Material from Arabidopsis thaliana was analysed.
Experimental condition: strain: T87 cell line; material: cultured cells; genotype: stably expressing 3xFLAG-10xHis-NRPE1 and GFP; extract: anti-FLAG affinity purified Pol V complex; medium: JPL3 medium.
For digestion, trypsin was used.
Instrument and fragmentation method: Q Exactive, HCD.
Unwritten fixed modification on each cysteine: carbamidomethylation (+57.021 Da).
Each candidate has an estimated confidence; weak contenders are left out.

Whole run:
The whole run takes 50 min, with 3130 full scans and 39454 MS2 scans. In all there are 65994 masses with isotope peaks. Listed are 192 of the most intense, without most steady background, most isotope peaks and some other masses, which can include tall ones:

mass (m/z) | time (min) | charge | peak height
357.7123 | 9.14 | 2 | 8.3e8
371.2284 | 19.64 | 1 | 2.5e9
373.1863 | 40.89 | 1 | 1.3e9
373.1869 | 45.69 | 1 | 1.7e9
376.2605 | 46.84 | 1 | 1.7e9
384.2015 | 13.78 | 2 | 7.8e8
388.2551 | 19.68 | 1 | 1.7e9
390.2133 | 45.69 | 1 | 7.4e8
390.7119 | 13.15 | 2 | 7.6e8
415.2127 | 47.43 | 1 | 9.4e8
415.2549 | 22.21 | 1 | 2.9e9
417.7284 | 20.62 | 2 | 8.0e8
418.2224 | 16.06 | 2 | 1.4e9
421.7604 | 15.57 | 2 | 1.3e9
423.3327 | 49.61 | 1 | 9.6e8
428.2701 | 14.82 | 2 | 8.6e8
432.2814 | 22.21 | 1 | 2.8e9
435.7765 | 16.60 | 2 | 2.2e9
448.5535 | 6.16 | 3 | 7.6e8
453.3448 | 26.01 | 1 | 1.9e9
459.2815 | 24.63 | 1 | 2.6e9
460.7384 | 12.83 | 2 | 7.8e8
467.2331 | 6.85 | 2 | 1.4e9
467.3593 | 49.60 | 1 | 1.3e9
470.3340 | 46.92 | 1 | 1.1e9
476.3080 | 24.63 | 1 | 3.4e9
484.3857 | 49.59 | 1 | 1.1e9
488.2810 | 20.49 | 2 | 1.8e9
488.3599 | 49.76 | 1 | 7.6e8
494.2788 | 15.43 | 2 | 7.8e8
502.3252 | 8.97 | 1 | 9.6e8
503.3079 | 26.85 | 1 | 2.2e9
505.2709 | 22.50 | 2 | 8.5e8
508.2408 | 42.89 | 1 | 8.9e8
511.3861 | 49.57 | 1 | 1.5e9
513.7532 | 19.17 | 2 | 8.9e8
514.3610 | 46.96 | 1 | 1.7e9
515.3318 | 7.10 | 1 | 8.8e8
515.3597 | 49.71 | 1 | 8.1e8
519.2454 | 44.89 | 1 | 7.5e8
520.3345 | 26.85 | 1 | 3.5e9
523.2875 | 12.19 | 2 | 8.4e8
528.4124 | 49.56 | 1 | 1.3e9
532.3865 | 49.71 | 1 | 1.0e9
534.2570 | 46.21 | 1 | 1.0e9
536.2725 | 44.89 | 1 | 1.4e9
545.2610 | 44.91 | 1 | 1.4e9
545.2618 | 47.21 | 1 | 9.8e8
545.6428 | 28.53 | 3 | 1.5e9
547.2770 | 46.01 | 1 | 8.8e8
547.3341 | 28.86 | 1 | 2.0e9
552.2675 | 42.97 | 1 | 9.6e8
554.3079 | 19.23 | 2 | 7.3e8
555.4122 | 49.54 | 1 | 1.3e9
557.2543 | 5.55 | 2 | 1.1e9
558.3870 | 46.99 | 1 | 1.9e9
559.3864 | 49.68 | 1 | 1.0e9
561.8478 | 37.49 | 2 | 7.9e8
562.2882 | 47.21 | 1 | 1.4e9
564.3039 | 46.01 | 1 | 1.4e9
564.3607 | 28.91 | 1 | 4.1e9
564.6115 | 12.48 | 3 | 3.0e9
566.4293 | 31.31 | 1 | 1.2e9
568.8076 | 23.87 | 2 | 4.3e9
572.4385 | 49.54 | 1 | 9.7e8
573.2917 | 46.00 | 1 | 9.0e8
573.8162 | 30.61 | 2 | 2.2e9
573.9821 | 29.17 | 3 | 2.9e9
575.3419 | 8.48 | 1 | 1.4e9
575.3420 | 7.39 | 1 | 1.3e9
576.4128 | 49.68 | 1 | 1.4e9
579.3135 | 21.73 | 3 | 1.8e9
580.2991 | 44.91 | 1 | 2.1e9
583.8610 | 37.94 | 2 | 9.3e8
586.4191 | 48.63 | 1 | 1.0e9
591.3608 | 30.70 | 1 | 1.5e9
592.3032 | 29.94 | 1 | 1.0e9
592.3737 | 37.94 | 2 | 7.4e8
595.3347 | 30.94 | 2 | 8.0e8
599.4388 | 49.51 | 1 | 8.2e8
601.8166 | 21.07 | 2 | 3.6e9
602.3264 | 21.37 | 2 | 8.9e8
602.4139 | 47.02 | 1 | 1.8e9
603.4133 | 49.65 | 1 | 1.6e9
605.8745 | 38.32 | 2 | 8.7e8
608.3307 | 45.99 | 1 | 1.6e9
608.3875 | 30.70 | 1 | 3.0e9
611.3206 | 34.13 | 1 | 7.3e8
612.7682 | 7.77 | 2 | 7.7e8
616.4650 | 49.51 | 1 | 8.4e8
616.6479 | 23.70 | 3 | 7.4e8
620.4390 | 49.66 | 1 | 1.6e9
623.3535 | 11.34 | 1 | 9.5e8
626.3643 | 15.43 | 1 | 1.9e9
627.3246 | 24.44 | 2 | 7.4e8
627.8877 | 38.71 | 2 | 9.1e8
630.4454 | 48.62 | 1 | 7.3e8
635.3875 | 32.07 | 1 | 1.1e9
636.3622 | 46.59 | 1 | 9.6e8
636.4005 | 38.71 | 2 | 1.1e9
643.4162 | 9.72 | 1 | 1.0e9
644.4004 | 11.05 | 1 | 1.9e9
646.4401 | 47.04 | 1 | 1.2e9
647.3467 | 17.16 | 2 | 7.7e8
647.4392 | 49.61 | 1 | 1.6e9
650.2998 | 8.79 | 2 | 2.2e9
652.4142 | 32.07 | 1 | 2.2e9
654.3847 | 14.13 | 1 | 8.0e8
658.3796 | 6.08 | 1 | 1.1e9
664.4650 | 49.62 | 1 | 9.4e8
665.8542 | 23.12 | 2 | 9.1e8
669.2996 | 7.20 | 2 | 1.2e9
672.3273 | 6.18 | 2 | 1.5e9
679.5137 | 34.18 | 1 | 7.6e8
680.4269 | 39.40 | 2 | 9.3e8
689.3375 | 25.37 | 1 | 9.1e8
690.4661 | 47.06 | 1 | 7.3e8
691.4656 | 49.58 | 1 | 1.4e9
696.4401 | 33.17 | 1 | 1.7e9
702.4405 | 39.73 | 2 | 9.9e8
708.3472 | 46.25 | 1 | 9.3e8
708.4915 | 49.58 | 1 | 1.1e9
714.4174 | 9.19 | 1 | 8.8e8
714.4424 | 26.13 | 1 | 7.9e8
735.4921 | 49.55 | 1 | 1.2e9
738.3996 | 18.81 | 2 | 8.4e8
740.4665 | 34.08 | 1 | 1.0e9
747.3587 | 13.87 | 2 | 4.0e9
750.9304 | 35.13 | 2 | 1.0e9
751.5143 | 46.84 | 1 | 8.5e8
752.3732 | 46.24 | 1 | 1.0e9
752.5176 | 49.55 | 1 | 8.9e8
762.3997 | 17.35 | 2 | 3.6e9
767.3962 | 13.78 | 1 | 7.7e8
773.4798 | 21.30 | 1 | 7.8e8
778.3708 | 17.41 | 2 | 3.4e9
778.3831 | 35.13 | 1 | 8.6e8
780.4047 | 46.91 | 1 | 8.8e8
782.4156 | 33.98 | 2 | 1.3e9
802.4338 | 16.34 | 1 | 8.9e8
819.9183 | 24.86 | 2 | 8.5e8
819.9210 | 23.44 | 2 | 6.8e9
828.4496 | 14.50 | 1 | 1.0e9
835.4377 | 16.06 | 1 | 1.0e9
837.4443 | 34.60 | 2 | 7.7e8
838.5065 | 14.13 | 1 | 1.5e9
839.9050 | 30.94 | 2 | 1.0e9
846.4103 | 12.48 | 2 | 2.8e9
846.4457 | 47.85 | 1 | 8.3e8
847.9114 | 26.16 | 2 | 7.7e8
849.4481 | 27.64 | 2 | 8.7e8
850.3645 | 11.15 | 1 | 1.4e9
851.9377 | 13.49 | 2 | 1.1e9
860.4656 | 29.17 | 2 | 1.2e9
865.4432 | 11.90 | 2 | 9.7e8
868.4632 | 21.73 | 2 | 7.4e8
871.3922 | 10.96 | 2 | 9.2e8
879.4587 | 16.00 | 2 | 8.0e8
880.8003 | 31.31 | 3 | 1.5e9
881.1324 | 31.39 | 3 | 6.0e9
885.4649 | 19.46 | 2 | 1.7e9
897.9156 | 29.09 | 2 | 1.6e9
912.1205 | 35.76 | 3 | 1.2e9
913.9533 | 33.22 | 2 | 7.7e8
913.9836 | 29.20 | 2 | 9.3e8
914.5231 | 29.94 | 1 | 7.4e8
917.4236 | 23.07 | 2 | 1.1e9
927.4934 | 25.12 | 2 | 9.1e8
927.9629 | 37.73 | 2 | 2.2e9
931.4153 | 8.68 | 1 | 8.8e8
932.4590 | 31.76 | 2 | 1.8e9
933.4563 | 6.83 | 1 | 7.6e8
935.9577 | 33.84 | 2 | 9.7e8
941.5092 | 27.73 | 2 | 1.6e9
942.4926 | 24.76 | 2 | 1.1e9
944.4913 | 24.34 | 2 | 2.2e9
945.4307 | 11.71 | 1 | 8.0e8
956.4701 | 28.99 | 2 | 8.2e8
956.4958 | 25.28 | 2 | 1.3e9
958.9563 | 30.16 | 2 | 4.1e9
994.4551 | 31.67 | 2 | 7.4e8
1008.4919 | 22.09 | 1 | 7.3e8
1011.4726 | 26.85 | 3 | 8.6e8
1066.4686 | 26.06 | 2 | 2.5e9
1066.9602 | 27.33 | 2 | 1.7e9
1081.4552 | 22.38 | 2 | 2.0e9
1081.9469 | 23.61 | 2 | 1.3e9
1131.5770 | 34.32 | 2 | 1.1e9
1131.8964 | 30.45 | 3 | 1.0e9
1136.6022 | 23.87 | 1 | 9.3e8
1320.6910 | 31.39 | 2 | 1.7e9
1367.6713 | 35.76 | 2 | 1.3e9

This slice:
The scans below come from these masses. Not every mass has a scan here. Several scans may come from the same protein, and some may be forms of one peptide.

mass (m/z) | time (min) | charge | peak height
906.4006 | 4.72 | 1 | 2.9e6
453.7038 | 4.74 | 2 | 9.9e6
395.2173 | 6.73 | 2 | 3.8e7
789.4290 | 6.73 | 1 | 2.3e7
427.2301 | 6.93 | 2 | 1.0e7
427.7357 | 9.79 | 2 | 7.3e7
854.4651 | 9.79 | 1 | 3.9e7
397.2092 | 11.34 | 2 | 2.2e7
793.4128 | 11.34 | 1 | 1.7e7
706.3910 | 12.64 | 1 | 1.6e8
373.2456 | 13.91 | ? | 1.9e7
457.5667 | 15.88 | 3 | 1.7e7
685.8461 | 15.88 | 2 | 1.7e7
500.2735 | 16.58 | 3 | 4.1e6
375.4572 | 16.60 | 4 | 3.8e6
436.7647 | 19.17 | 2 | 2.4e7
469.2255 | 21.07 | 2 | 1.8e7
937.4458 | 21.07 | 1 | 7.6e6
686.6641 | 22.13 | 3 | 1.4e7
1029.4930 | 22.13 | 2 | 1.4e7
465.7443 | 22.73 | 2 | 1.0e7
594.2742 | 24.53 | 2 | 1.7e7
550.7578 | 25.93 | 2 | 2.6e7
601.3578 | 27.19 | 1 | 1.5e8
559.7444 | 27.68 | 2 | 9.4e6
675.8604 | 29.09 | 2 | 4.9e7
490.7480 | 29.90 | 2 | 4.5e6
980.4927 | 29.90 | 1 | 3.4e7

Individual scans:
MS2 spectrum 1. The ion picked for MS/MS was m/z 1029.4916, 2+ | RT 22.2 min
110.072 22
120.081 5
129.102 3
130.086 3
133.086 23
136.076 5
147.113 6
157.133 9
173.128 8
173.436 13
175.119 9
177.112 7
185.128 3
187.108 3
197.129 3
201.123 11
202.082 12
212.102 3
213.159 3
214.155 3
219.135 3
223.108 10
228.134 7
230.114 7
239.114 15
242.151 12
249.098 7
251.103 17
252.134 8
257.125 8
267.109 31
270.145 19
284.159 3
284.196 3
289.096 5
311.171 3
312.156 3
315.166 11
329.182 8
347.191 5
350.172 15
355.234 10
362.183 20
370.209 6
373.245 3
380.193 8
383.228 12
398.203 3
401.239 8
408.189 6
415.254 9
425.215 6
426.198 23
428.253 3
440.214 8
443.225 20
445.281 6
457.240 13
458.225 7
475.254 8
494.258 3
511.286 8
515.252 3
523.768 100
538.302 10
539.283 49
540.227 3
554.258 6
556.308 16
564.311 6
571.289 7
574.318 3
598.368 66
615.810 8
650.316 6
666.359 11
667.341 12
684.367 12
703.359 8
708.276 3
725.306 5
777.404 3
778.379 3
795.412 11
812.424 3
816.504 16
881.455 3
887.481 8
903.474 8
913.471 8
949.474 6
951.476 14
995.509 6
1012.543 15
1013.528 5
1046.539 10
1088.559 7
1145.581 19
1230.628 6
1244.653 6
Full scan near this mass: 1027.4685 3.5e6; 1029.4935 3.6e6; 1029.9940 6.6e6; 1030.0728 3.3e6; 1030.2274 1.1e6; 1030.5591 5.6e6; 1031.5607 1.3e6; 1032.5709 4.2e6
Hits:
#1 HELCNAYTELNDPVVQR	strong
Peak annotations:
175.12 → y1
598.37 → y5
667.34 → y11(2+)
267.11 → b2
380.19 → b3
540.23 → b4
725.31 → b6
249.10 → b2-18
362.18 → b3-18
708.28 → b6-17
239.11 → a2
110.07 → imm. H
136.08 → imm. Y

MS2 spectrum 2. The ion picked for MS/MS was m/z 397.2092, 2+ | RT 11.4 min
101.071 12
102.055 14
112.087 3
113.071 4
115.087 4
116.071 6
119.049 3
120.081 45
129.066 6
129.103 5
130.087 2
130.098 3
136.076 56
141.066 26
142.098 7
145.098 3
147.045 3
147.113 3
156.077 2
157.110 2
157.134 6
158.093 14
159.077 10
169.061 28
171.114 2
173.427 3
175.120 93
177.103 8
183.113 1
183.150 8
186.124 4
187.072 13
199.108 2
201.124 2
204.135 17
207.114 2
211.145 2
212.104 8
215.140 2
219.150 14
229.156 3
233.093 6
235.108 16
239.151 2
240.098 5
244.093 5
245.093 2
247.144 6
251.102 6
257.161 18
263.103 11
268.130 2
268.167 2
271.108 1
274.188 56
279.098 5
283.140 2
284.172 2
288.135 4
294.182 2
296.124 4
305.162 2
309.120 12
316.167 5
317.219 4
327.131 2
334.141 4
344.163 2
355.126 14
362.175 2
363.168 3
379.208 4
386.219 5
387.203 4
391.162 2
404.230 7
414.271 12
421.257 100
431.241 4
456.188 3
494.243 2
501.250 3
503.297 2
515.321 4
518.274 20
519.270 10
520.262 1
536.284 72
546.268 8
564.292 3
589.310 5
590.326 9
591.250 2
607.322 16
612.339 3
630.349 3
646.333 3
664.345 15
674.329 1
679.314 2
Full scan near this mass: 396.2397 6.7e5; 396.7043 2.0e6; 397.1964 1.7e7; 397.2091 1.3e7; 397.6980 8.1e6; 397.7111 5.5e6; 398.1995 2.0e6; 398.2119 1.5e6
Hits:
#1 YDTPIGK	strong
Peak annotations:
147.11 → y1
204.14 → y2
317.22 → y3
414.27 → y4
515.32 → y5
630.35 → y6
279.10 → b2
129.10 → y1-18
130.09 → y1-17
186.12 → y2-18
612.34 → y6-18
251.10 → a2
136.08 → imm. Y

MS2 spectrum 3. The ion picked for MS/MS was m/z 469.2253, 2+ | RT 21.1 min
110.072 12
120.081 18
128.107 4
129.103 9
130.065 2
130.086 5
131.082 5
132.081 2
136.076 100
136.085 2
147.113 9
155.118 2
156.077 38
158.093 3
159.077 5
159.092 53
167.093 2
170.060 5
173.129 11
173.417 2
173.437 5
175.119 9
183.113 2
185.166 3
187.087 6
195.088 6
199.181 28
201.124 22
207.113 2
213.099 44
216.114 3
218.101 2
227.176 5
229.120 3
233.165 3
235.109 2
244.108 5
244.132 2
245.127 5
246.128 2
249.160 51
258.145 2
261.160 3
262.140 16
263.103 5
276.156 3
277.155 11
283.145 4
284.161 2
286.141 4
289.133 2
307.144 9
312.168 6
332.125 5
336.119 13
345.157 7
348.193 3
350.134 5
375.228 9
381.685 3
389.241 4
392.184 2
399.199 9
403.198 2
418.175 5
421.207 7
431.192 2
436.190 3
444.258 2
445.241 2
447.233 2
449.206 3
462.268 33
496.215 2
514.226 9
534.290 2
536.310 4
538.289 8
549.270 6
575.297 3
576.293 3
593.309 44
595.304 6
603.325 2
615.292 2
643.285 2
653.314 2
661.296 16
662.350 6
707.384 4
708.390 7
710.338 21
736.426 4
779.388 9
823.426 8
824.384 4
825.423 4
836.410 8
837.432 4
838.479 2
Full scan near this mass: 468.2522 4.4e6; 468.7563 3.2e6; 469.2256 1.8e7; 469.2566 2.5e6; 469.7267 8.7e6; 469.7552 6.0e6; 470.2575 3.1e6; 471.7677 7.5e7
Hits:
#1 LYFDSVGH	very strong
Peak annotations:
156.08 → y1
213.10 → y2
312.17 → y3
399.20 → y4
514.23 → y5
661.30 → y6
277.16 → b2
195.09 → y2-18
496.22 → y5-18
643.29 → y6-18
249.16 → a2
244.13 → internal SVG
332.13 → internal FDS-18
350.13 → internal FDS
449.21 → internal FDSV
110.07 → imm. H
120.08 → imm. F
136.08 → imm. Y

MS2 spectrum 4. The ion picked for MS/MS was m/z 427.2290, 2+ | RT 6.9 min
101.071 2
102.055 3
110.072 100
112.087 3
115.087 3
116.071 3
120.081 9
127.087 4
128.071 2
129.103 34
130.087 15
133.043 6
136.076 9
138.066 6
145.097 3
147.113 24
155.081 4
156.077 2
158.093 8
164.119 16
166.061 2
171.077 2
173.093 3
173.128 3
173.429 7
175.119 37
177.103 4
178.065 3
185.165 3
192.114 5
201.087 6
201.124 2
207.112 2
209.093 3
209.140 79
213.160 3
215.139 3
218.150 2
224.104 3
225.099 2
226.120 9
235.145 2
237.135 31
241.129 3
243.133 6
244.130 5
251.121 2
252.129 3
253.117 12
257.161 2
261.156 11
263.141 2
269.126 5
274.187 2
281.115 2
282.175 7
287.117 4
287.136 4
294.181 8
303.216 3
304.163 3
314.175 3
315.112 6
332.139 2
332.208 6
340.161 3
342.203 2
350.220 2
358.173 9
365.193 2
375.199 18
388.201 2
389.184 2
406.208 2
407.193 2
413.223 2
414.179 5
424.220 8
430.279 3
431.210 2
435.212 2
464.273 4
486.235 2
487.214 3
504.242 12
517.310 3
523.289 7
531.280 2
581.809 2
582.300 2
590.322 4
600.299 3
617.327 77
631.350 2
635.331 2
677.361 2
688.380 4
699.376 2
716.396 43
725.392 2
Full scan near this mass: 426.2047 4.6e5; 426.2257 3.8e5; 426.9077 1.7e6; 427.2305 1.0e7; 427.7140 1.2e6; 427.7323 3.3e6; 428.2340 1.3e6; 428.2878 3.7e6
Hits:
#1 HVIEAER	strong
Peak annotations:
175.12 → y1
304.16 → y2
375.20 → y3
504.24 → y4
617.33 → y5
716.40 → y6
237.14 → b2
350.22 → b3
158.09 → y1-17
287.14 → y2-17
358.17 → y3-17
486.24 → y4-18
487.21 → y4-17
600.30 → y5-17
332.21 → b3-18
209.14 → a2
173.09 → internal EA-28
185.17 → internal VI-28
201.09 → internal EA
213.16 → internal VI
215.14 → internal IE-28
243.13 → internal IE
314.18 → internal IEA
342.20 → internal VIE
102.06 → imm. E
110.07 → imm. H
112.09 → imm. R-17

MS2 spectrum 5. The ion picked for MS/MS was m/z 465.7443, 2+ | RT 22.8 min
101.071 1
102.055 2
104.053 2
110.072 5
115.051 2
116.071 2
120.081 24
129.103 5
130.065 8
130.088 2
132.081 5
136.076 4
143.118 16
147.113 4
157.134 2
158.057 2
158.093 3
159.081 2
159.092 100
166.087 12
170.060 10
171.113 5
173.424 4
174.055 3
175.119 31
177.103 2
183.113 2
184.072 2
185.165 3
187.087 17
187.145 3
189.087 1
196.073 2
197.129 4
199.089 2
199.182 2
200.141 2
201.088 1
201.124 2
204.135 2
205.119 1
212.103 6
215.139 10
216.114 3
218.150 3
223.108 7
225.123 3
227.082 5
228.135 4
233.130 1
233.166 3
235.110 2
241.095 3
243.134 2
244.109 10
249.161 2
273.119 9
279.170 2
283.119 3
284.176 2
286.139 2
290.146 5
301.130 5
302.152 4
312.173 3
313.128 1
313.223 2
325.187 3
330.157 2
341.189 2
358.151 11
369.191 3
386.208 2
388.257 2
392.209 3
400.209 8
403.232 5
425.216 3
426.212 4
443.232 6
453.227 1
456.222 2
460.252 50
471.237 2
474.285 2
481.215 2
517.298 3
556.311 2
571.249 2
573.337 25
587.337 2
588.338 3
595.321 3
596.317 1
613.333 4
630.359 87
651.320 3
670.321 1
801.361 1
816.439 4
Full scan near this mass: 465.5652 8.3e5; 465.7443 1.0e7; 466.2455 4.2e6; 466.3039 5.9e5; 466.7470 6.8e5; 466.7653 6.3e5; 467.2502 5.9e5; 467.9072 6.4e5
Hits:
#1 GGWGLGIDR	very strong
Peak annotations:
175.12 → y1
290.15 → y2
403.23 → y3
460.25 → y4
573.34 → y5
630.36 → y6
816.44 → y7
115.05 → b2
301.13 → b3
358.15 → b4
471.24 → b5
158.09 → y1-17
273.12 → y2-17
386.21 → y3-17
556.31 → y5-17
613.33 → y6-17
400.21 → y7-17(2+)
283.12 → b3-18
453.23 → b5-18
330.16 → a4
143.12 → internal GL-28
171.11 → internal GL
216.11 → internal GW-28
228.14 → internal GLG
244.11 → internal GW
286.14 → internal GID
159.09 → imm. W

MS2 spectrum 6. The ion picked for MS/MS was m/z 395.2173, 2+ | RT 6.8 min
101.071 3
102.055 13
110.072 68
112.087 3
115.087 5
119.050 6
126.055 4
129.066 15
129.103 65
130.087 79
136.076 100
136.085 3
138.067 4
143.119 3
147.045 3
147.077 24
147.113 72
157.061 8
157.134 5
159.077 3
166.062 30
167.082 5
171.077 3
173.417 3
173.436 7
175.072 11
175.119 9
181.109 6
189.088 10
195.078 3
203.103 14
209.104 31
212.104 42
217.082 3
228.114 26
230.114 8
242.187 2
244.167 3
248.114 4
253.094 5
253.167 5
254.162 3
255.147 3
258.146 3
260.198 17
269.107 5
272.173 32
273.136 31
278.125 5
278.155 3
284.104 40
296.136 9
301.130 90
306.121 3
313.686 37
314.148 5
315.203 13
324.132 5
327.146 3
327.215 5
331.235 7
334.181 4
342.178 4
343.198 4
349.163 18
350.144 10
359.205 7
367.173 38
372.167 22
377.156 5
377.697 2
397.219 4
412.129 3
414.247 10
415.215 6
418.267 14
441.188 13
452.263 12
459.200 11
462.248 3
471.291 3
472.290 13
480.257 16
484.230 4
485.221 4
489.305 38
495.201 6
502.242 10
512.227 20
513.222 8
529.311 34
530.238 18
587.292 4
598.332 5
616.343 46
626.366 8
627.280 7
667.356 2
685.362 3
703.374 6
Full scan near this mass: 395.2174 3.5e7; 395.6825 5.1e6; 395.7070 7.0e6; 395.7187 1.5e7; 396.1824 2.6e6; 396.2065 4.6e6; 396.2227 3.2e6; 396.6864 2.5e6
Hits:
#1 YHASAIK	very strong
Peak annotations:
147.11 → y1
260.20 → y2
331.24 → y3
418.27 → y4
489.31 → y5
626.37 → y6
313.69 → y6(2+)
301.13 → b2
372.17 → b3
459.20 → b4
530.24 → b5
129.10 → y1-18
130.09 → y1-17
242.19 → y2-18
471.29 → y5-18
441.19 → b4-18
512.23 → b5-18
273.14 → a2
502.24 → a5
159.08 → internal AS
181.11 → internal HA-28
209.10 → internal HA
212.10 → internal ASA-18
230.11 → internal ASA
278.13 → internal HAS-18
296.14 → internal HAS
343.20 → internal ASAI
367.17 → internal HASA
110.07 → imm. H
136.08 → imm. Y

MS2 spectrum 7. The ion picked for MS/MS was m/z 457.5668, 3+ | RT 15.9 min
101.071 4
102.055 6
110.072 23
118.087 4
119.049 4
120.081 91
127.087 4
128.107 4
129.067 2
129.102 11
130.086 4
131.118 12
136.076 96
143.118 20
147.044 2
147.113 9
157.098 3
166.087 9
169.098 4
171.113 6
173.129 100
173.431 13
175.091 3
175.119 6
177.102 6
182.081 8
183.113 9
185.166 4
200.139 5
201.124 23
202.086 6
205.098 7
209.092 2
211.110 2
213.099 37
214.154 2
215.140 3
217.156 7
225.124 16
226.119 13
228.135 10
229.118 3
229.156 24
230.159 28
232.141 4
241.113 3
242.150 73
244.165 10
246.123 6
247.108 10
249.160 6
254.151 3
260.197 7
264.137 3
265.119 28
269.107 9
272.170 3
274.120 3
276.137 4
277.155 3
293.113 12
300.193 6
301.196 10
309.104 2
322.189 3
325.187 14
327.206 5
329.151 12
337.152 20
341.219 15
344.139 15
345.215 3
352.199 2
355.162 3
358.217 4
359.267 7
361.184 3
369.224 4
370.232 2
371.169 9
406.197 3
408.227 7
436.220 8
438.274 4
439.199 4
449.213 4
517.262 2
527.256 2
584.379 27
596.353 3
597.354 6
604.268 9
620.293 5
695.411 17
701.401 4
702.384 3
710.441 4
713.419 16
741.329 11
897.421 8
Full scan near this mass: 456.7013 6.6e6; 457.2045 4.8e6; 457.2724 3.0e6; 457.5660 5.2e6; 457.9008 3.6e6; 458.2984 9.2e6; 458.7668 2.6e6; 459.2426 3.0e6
Hits:
#1 FGLGVGVHNEEGR	very strong
Peak annotations:
175.12 → y1
232.14 → y2
361.18 → y3
604.27 → y5
741.33 → y6
371.17 → y6(2+)
897.42 → y8
449.21 → y8(2+)
527.26 → y10(2+)
205.10 → b2
177.10 → a2
102.06 → imm. E
110.07 → imm. H
120.08 → imm. F

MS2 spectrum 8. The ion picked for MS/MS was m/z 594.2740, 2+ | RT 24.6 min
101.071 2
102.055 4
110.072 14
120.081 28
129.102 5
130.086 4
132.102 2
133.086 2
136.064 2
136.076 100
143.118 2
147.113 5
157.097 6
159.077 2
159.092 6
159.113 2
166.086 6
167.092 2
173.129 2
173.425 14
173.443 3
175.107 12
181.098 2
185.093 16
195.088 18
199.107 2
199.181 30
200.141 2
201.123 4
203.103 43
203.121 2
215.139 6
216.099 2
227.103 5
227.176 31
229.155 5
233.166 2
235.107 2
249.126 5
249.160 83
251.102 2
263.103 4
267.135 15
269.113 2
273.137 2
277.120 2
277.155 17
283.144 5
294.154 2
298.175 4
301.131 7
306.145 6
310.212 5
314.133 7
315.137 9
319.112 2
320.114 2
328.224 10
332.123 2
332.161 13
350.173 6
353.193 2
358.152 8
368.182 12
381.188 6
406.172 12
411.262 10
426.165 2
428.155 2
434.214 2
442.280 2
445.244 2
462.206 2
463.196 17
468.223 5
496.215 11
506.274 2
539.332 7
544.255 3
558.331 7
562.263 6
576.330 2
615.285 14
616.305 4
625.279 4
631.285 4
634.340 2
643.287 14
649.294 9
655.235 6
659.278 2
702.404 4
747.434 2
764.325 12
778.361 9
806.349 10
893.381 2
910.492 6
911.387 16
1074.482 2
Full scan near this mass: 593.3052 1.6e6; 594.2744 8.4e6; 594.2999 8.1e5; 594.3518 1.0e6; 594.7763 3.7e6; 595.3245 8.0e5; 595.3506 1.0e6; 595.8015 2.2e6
Relative to scan 3, this peptide measures about 250.10 Da heavier. Shared peaks include scan 3's b2. Shifted by that mass: that scan's y1 to 406.17 (y3 here), y2 to 463.20 (y4 here), y3 to 562.26 (y5 here), y4 to 649.29 (y6 here), y5 to 764.33 (y7 here).
Hits:
#1 LYFDSVGHYS	very strong
Peak annotations:
269.11 → y2
406.17 → y3
463.20 → y4
562.26 → y5
649.29 → y6
764.33 → y7
911.39 → y8
277.16 → b2
251.10 → y2-18
544.26 → y5-18
631.29 → y6-18
893.38 → y8-18
249.16 → a2
294.15 → internal VGH
358.15 → internal GHY
381.19 → internal SVGH
426.17 → internal YFD
110.07 → imm. H
120.08 → imm. F
136.08 → imm. Y

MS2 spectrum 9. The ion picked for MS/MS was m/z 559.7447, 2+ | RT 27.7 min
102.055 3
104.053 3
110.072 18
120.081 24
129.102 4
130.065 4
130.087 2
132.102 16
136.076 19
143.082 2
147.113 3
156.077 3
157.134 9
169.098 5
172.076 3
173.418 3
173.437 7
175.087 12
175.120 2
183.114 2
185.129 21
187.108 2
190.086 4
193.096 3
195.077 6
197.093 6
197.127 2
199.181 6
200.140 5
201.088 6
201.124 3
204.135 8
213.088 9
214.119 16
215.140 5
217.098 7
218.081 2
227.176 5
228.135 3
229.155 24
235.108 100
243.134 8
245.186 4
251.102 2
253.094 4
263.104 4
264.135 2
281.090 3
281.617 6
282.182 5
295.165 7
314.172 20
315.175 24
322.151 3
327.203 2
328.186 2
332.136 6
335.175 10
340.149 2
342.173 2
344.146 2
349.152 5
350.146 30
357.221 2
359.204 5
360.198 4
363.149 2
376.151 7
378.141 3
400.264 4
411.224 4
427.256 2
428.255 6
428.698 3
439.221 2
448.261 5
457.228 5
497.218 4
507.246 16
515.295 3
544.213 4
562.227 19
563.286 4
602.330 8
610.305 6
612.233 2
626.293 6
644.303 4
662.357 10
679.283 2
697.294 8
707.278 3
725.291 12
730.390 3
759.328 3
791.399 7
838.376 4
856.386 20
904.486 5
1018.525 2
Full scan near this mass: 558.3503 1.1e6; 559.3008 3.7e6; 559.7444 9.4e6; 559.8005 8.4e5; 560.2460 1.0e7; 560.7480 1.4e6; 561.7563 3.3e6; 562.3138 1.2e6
Hits:
#1 DFPDHPDYL	strong
Peak annotations:
132.10 → y1
295.17 → y2
507.25 → y4
644.30 → y5
759.33 → y6
856.39 → y7
428.70 → y7(2+)
263.10 → b2
626.29 → y5-18
838.38 → y7-18
235.11 → a2
350.15 → internal PDH
376.15 → internal PDY
497.22 → internal FPDH
562.23 → internal PDHPD
725.29 → internal PDHPDY
110.07 → imm. H
120.08 → imm. F
136.08 → imm. Y

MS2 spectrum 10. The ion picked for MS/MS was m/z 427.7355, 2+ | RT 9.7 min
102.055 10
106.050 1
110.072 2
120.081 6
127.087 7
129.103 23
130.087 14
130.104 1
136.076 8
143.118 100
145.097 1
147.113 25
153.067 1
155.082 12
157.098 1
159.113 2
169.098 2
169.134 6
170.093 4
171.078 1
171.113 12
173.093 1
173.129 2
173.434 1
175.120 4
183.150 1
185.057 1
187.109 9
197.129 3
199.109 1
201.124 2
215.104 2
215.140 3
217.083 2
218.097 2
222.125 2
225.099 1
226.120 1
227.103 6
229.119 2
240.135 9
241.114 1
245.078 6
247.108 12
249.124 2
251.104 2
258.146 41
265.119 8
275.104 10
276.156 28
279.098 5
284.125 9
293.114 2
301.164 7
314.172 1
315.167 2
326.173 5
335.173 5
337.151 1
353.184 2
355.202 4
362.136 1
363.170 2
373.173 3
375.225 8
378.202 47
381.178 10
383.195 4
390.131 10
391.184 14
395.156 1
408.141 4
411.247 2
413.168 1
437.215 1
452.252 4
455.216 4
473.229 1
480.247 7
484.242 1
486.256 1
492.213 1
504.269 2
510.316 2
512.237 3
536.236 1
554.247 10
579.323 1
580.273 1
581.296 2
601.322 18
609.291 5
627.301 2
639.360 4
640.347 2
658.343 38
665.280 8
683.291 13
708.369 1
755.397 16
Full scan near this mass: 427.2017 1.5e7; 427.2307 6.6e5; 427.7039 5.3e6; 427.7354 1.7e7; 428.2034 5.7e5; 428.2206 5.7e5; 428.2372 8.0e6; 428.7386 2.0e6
Hits:
#1 VPGPEVEK	very strong
Peak annotations:
147.11 → y1
276.16 → y2
375.23 → y3
504.27 → y4
601.32 → y5
301.16 → y5(2+)
658.34 → y6
755.40 → y7
378.20 → y7(2+)
197.13 → b2
480.25 → b5
129.10 → y1-18
130.09 → y1-17
258.15 → y2-18
486.26 → y4-18
169.13 → a2
452.25 → a5
284.13 → internal GPE
326.17 → internal PEV
381.18 → internal PGPE
383.20 → internal GPEV
455.22 → internal PEVE
609.29 → internal PGPEVE
102.06 → imm. E

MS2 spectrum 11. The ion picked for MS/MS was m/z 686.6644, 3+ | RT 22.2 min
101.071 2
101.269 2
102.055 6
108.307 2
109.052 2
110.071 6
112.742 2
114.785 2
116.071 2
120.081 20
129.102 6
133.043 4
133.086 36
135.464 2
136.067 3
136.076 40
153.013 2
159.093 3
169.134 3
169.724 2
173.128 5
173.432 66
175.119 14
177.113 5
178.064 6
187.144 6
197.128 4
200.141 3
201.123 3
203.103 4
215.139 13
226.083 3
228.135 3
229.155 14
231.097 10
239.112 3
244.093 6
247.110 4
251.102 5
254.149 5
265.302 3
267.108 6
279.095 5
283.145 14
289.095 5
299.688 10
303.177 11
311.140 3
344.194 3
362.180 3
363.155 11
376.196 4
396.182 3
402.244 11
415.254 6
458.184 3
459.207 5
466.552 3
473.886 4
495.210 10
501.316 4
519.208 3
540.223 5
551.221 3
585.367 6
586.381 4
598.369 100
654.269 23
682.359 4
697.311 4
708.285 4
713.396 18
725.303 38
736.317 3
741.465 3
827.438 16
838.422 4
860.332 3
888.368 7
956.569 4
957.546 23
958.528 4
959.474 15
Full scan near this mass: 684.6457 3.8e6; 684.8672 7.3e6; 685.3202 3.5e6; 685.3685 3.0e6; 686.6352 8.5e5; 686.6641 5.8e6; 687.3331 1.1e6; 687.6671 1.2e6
The same neutral mass as scan 1, at another charge and at about the same time. Recurring here: that scan's b2, b4, b6, y1 and y5.
Hits:
#1 HELCNAYTELNDPVVQR	very strong
Peak annotations:
175.12 → y1
303.18 → y2
402.24 → y3
501.32 → y4
598.37 → y5
299.69 → y5(2+)
713.40 → y6
827.44 → y7
267.11 → b2
540.22 → b4
654.27 → b5
725.30 → b6
363.16 → b6(2+)
888.37 → b7
495.21 → b8(2+)
362.18 → b3-18
708.29 → b6-17
551.22 → b9-17(2+)
239.11 → a2
697.31 → a6
169.13 → internal PV-28
197.13 → internal PV
200.14 → internal LN-28
203.10 → internal TE-28
228.14 → internal LN
231.10 → internal TE
101.07 → imm. Q
102.06 → imm. E
110.07 → imm. H
133.04 → imm. C(cam)
136.08 → imm. Y

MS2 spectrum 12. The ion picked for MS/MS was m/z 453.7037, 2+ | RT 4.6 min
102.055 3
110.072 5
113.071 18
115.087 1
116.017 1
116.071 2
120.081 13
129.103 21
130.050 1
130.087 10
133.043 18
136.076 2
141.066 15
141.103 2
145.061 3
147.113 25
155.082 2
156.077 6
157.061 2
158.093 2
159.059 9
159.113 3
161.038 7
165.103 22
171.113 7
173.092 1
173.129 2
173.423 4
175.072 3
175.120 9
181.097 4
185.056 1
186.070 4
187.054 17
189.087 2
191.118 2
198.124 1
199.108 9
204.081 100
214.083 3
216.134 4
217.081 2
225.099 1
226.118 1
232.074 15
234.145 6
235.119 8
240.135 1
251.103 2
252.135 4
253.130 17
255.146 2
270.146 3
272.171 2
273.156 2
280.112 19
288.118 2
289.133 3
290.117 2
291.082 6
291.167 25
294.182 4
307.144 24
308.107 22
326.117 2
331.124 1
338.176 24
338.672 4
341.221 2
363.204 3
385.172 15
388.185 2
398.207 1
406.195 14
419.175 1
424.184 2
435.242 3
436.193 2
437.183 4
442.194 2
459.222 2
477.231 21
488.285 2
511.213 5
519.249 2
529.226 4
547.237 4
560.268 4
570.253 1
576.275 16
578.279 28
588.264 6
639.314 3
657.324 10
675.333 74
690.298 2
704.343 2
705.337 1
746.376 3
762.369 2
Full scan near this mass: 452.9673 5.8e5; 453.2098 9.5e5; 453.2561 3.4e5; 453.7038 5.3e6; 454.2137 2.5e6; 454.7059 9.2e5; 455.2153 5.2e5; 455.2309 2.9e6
Hits:
#1 CAPTADGSK	very strong
Peak annotations:
147.11 → y1
234.15 → y2
291.17 → y3
406.20 → y4
477.23 → y5
578.28 → y6
675.33 → y7
746.38 → y8
232.07 → b2
129.10 → y1-18
130.09 → y1-17
216.13 → y2-18
273.16 → y3-18
388.19 → y4-18
459.22 → y5-18
560.27 → y6-18
657.32 → y7-18
133.04 → a1
204.08 → a2
145.06 → internal GS
155.08 → internal TA-18
171.11 → internal PT-28
173.09 → internal TA
181.10 → internal PT-18
199.11 → internal PT
252.14 → internal APT-18
270.15 → internal APT
288.12 → internal TAD
331.12 → internal ADGS
385.17 → internal PTAD
442.19 → internal PTADG
529.23 → internal PTADGS

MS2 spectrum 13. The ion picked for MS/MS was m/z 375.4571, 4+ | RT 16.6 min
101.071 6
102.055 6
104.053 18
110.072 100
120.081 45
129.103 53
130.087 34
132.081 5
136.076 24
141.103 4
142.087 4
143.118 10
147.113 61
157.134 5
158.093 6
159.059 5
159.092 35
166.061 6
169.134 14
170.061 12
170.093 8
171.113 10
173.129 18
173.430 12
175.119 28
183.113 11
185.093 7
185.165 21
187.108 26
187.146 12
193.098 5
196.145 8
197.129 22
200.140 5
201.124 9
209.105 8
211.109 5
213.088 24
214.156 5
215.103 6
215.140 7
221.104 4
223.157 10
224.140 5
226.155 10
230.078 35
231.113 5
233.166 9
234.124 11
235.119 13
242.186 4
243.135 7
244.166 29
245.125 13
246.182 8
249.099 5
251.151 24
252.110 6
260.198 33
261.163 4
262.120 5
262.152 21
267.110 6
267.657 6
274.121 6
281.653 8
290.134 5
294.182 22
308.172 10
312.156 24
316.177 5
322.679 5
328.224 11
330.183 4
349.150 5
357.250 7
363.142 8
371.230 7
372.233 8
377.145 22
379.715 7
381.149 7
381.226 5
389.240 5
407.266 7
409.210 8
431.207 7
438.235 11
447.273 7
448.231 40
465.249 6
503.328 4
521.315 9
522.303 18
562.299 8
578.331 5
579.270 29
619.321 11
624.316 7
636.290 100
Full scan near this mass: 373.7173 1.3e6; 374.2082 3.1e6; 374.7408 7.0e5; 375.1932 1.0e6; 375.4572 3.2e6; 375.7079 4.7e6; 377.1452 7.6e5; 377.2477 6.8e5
Hits:
#1 PDVLHLTVNEHPK	very strong
Peak annotations:
147.11 → y1
244.17 → y2
381.23 → y3
624.32 → y5
213.09 → b2
312.16 → b3
562.30 → b5
281.65 → b5(2+)
129.10 → y1-18
130.09 → y1-17
226.16 → y2-18
379.72 → b7-18(2+)
619.32 → b11-18(2+)
185.09 → a2
465.25 → internal DVLH
102.06 → imm. E
110.07 → imm. H

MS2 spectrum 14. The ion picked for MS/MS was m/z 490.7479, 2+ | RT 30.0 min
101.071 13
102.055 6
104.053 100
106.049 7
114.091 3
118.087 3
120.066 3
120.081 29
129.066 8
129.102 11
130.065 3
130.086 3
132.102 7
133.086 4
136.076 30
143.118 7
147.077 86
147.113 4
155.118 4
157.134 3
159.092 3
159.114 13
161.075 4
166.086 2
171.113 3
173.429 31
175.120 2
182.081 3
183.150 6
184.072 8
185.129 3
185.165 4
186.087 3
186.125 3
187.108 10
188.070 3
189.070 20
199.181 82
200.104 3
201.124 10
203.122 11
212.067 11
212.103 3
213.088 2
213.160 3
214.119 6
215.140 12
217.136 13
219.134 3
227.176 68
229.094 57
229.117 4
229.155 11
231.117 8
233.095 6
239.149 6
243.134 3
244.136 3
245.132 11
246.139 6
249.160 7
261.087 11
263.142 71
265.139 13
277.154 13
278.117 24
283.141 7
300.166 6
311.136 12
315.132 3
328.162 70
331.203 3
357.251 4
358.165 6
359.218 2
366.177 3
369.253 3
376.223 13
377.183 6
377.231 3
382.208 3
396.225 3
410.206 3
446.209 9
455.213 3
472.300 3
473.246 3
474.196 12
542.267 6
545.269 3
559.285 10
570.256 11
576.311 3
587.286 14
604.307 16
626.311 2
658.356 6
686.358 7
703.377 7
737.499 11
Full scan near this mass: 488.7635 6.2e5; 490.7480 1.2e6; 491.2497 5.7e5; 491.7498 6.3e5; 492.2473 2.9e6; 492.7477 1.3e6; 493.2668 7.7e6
Hits:
#1 NNVYLVMGA	very strong
Peak annotations:
147.08 → y2
278.12 → y3
377.18 → y4
229.09 → b2
328.16 → b3
604.31 → b5
703.38 → b6
129.07 → y2-18
212.07 → b2-17
311.14 → b3-17
474.20 → b4-17
587.29 → b5-17
686.36 → b6-17
300.17 → a3
576.31 → a5
376.22 → internal VYL
104.05 → imm. M
136.08 → imm. Y

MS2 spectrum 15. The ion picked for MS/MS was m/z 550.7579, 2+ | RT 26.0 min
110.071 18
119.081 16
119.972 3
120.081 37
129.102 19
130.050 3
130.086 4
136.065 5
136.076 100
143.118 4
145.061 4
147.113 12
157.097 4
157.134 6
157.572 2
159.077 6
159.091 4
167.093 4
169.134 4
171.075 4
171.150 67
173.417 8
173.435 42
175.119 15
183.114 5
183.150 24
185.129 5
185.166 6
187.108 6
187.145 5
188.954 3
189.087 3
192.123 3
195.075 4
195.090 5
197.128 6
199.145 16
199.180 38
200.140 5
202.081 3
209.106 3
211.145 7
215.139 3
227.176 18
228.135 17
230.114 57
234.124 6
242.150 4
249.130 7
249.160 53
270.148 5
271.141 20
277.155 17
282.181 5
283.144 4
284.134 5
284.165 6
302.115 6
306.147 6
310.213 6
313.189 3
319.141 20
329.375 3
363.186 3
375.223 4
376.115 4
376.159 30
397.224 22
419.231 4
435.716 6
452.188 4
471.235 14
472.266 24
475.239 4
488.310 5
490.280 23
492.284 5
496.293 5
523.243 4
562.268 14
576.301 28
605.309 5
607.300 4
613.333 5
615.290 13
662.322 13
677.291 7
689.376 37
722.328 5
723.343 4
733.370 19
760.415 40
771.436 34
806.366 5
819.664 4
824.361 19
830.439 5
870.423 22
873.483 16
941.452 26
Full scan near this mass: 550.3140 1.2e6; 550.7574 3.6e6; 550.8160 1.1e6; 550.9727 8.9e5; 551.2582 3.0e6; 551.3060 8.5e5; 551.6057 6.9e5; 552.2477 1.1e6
Compared with scan 8, this peptide measures about 87.03 Da lighter. The peaks in common include scan 8's b2. Moved by the same mass: scan 8's y3 to 319.14 (y2 here), y4 to 376.16 (y3 here), y5 to 475.24 (y4 here), y6 to 562.27 (y5 here), y7 to 677.29 (y6 here).
Hits:
#1 LYFDSVGHY	strong
Peak annotations:
319.14 → y2
376.16 → y3
475.24 → y4
562.27 → y5
677.29 → y6
824.36 → y7
277.16 → b2
249.16 → a2
110.07 → imm. H
120.08 → imm. F
136.08 → imm. Y

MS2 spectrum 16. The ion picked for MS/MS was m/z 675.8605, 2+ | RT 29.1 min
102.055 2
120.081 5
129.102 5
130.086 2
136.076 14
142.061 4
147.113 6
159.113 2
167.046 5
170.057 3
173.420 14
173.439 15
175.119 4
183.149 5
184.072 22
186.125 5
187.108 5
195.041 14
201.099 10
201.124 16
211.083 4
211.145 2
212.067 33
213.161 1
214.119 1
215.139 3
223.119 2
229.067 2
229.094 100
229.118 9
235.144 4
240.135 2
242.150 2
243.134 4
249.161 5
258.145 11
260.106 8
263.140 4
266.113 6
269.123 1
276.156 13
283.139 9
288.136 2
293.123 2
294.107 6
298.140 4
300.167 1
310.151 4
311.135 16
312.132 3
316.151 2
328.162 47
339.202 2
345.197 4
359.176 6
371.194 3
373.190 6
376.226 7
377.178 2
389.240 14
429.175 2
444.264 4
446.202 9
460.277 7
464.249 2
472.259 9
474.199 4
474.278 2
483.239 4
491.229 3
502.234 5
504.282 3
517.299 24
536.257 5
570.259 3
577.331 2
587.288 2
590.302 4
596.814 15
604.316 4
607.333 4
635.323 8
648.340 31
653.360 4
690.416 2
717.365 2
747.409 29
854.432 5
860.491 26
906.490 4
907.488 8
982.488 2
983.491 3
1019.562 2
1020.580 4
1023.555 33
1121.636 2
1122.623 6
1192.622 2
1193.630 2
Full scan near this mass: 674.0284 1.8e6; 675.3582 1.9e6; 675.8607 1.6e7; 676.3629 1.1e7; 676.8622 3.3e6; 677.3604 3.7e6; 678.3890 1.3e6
Compared with scan 14, this peptide measures about 370.23 Da heavier. Shared peaks include that scan's b2, b3 and b5. Shifted by that mass: scan 14's y2 to 517.30 (y5 here), y3 to 648.34 (y6 here), y4 to 747.41 (y7 here).
Hits:
#1 NNVYLVMGAIEK	very strong
Peak annotations:
147.11 → y1
276.16 → y2
389.24 → y3
460.28 → y4
517.30 → y5
648.34 → y6
747.41 → y7
860.49 → y8
1023.56 → y9
1122.62 → y10
229.09 → b2
328.16 → b3
491.23 → b4
604.32 → b5
129.10 → y1-18
130.09 → y1-17
258.15 → y2-18
211.08 → b2-18
212.07 → b2-17
310.15 → b3-18
311.14 → b3-17
474.20 → b4-17
587.29 → b5-17
201.10 → a2
300.17 → a3
186.13 → internal NV-28
213.16 → internal LV
214.12 → internal NV
215.14 → internal IE-28
235.14 → internal VY-28
242.15 → internal GAI
243.13 → internal IE
260.11 → internal MGA
263.14 → internal VY
288.14 → internal VMG
359.18 → internal VMGA
371.19 → internal GAIE
373.19 → internal MGAI
376.23 → internal VYL
102.06 → imm. E
136.08 → imm. Y

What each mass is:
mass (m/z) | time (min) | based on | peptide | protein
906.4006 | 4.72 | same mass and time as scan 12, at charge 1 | CAPTADGSK | NIT2 (or a close relative)
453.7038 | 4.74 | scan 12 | CAPTADGSK | NIT2 (or a close relative)
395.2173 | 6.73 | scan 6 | YHASAIK | NIT2 (or a close relative)
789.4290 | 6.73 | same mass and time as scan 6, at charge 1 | YHASAIK | NIT2 (or a close relative)
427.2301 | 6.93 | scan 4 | HVIEAER | RFC5
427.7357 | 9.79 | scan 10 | VPGPEVEK | NIT2
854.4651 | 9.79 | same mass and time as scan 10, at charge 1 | VPGPEVEK | NIT2
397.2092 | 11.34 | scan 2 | YDTPIGK | NIT2 (or a close relative)
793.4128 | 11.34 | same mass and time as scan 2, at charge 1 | YDTPIGK | NIT2 (or a close relative)
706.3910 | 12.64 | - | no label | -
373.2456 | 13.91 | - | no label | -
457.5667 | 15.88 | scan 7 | FGLGVGVHNEEGR | NIT2
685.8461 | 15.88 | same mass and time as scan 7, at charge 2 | FGLGVGVHNEEGR | NIT2
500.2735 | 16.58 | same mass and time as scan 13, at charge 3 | PDVLHLTVNEHPK | NIT2
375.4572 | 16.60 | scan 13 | PDVLHLTVNEHPK | NIT2
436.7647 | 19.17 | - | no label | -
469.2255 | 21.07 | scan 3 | LYFDSVGH | NIT2 (or a close relative)
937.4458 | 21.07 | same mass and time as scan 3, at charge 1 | LYFDSVGH | NIT2 (or a close relative)
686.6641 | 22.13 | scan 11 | HELCNAYTELNDPVVQR | At3g11710
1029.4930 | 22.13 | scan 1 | HELCNAYTELNDPVVQR | At3g11710
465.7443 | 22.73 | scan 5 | GGWGLGIDR | At3g11710
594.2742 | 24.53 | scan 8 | LYFDSVGHYS | NIT2 (or a close relative)
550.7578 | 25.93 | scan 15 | LYFDSVGHY | NIT2 (or a close relative)
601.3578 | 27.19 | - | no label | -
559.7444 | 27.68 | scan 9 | DFPDHPDYL | NIT2
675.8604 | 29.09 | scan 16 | NNVYLVMGAIEK | NIT2
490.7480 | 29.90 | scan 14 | NNVYLVMGA | NIT2
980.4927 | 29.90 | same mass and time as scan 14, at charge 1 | NNVYLVMGA | NIT2

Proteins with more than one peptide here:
- Scans 1, 5 and 11: 2 peptides of Lysine--tRNA ligase, cytoplasmic (At3g11710, Q9ZPI1). These scans cover residues 527-543 and 579-587 of its 626 residues.
- Scans 2, 3, 6, 7, 8, 9, 10, 12, 13, 14, 15 and 16: 12 peptides of Nitrilase 2 (NIT2, P32962). These scans cover residues 70-82, 88-102, 110-121, 167-173, 200-208, 236-244, 298-307 and 309-321 of its 339 residues. 6 of the peptides could also come from a close relative.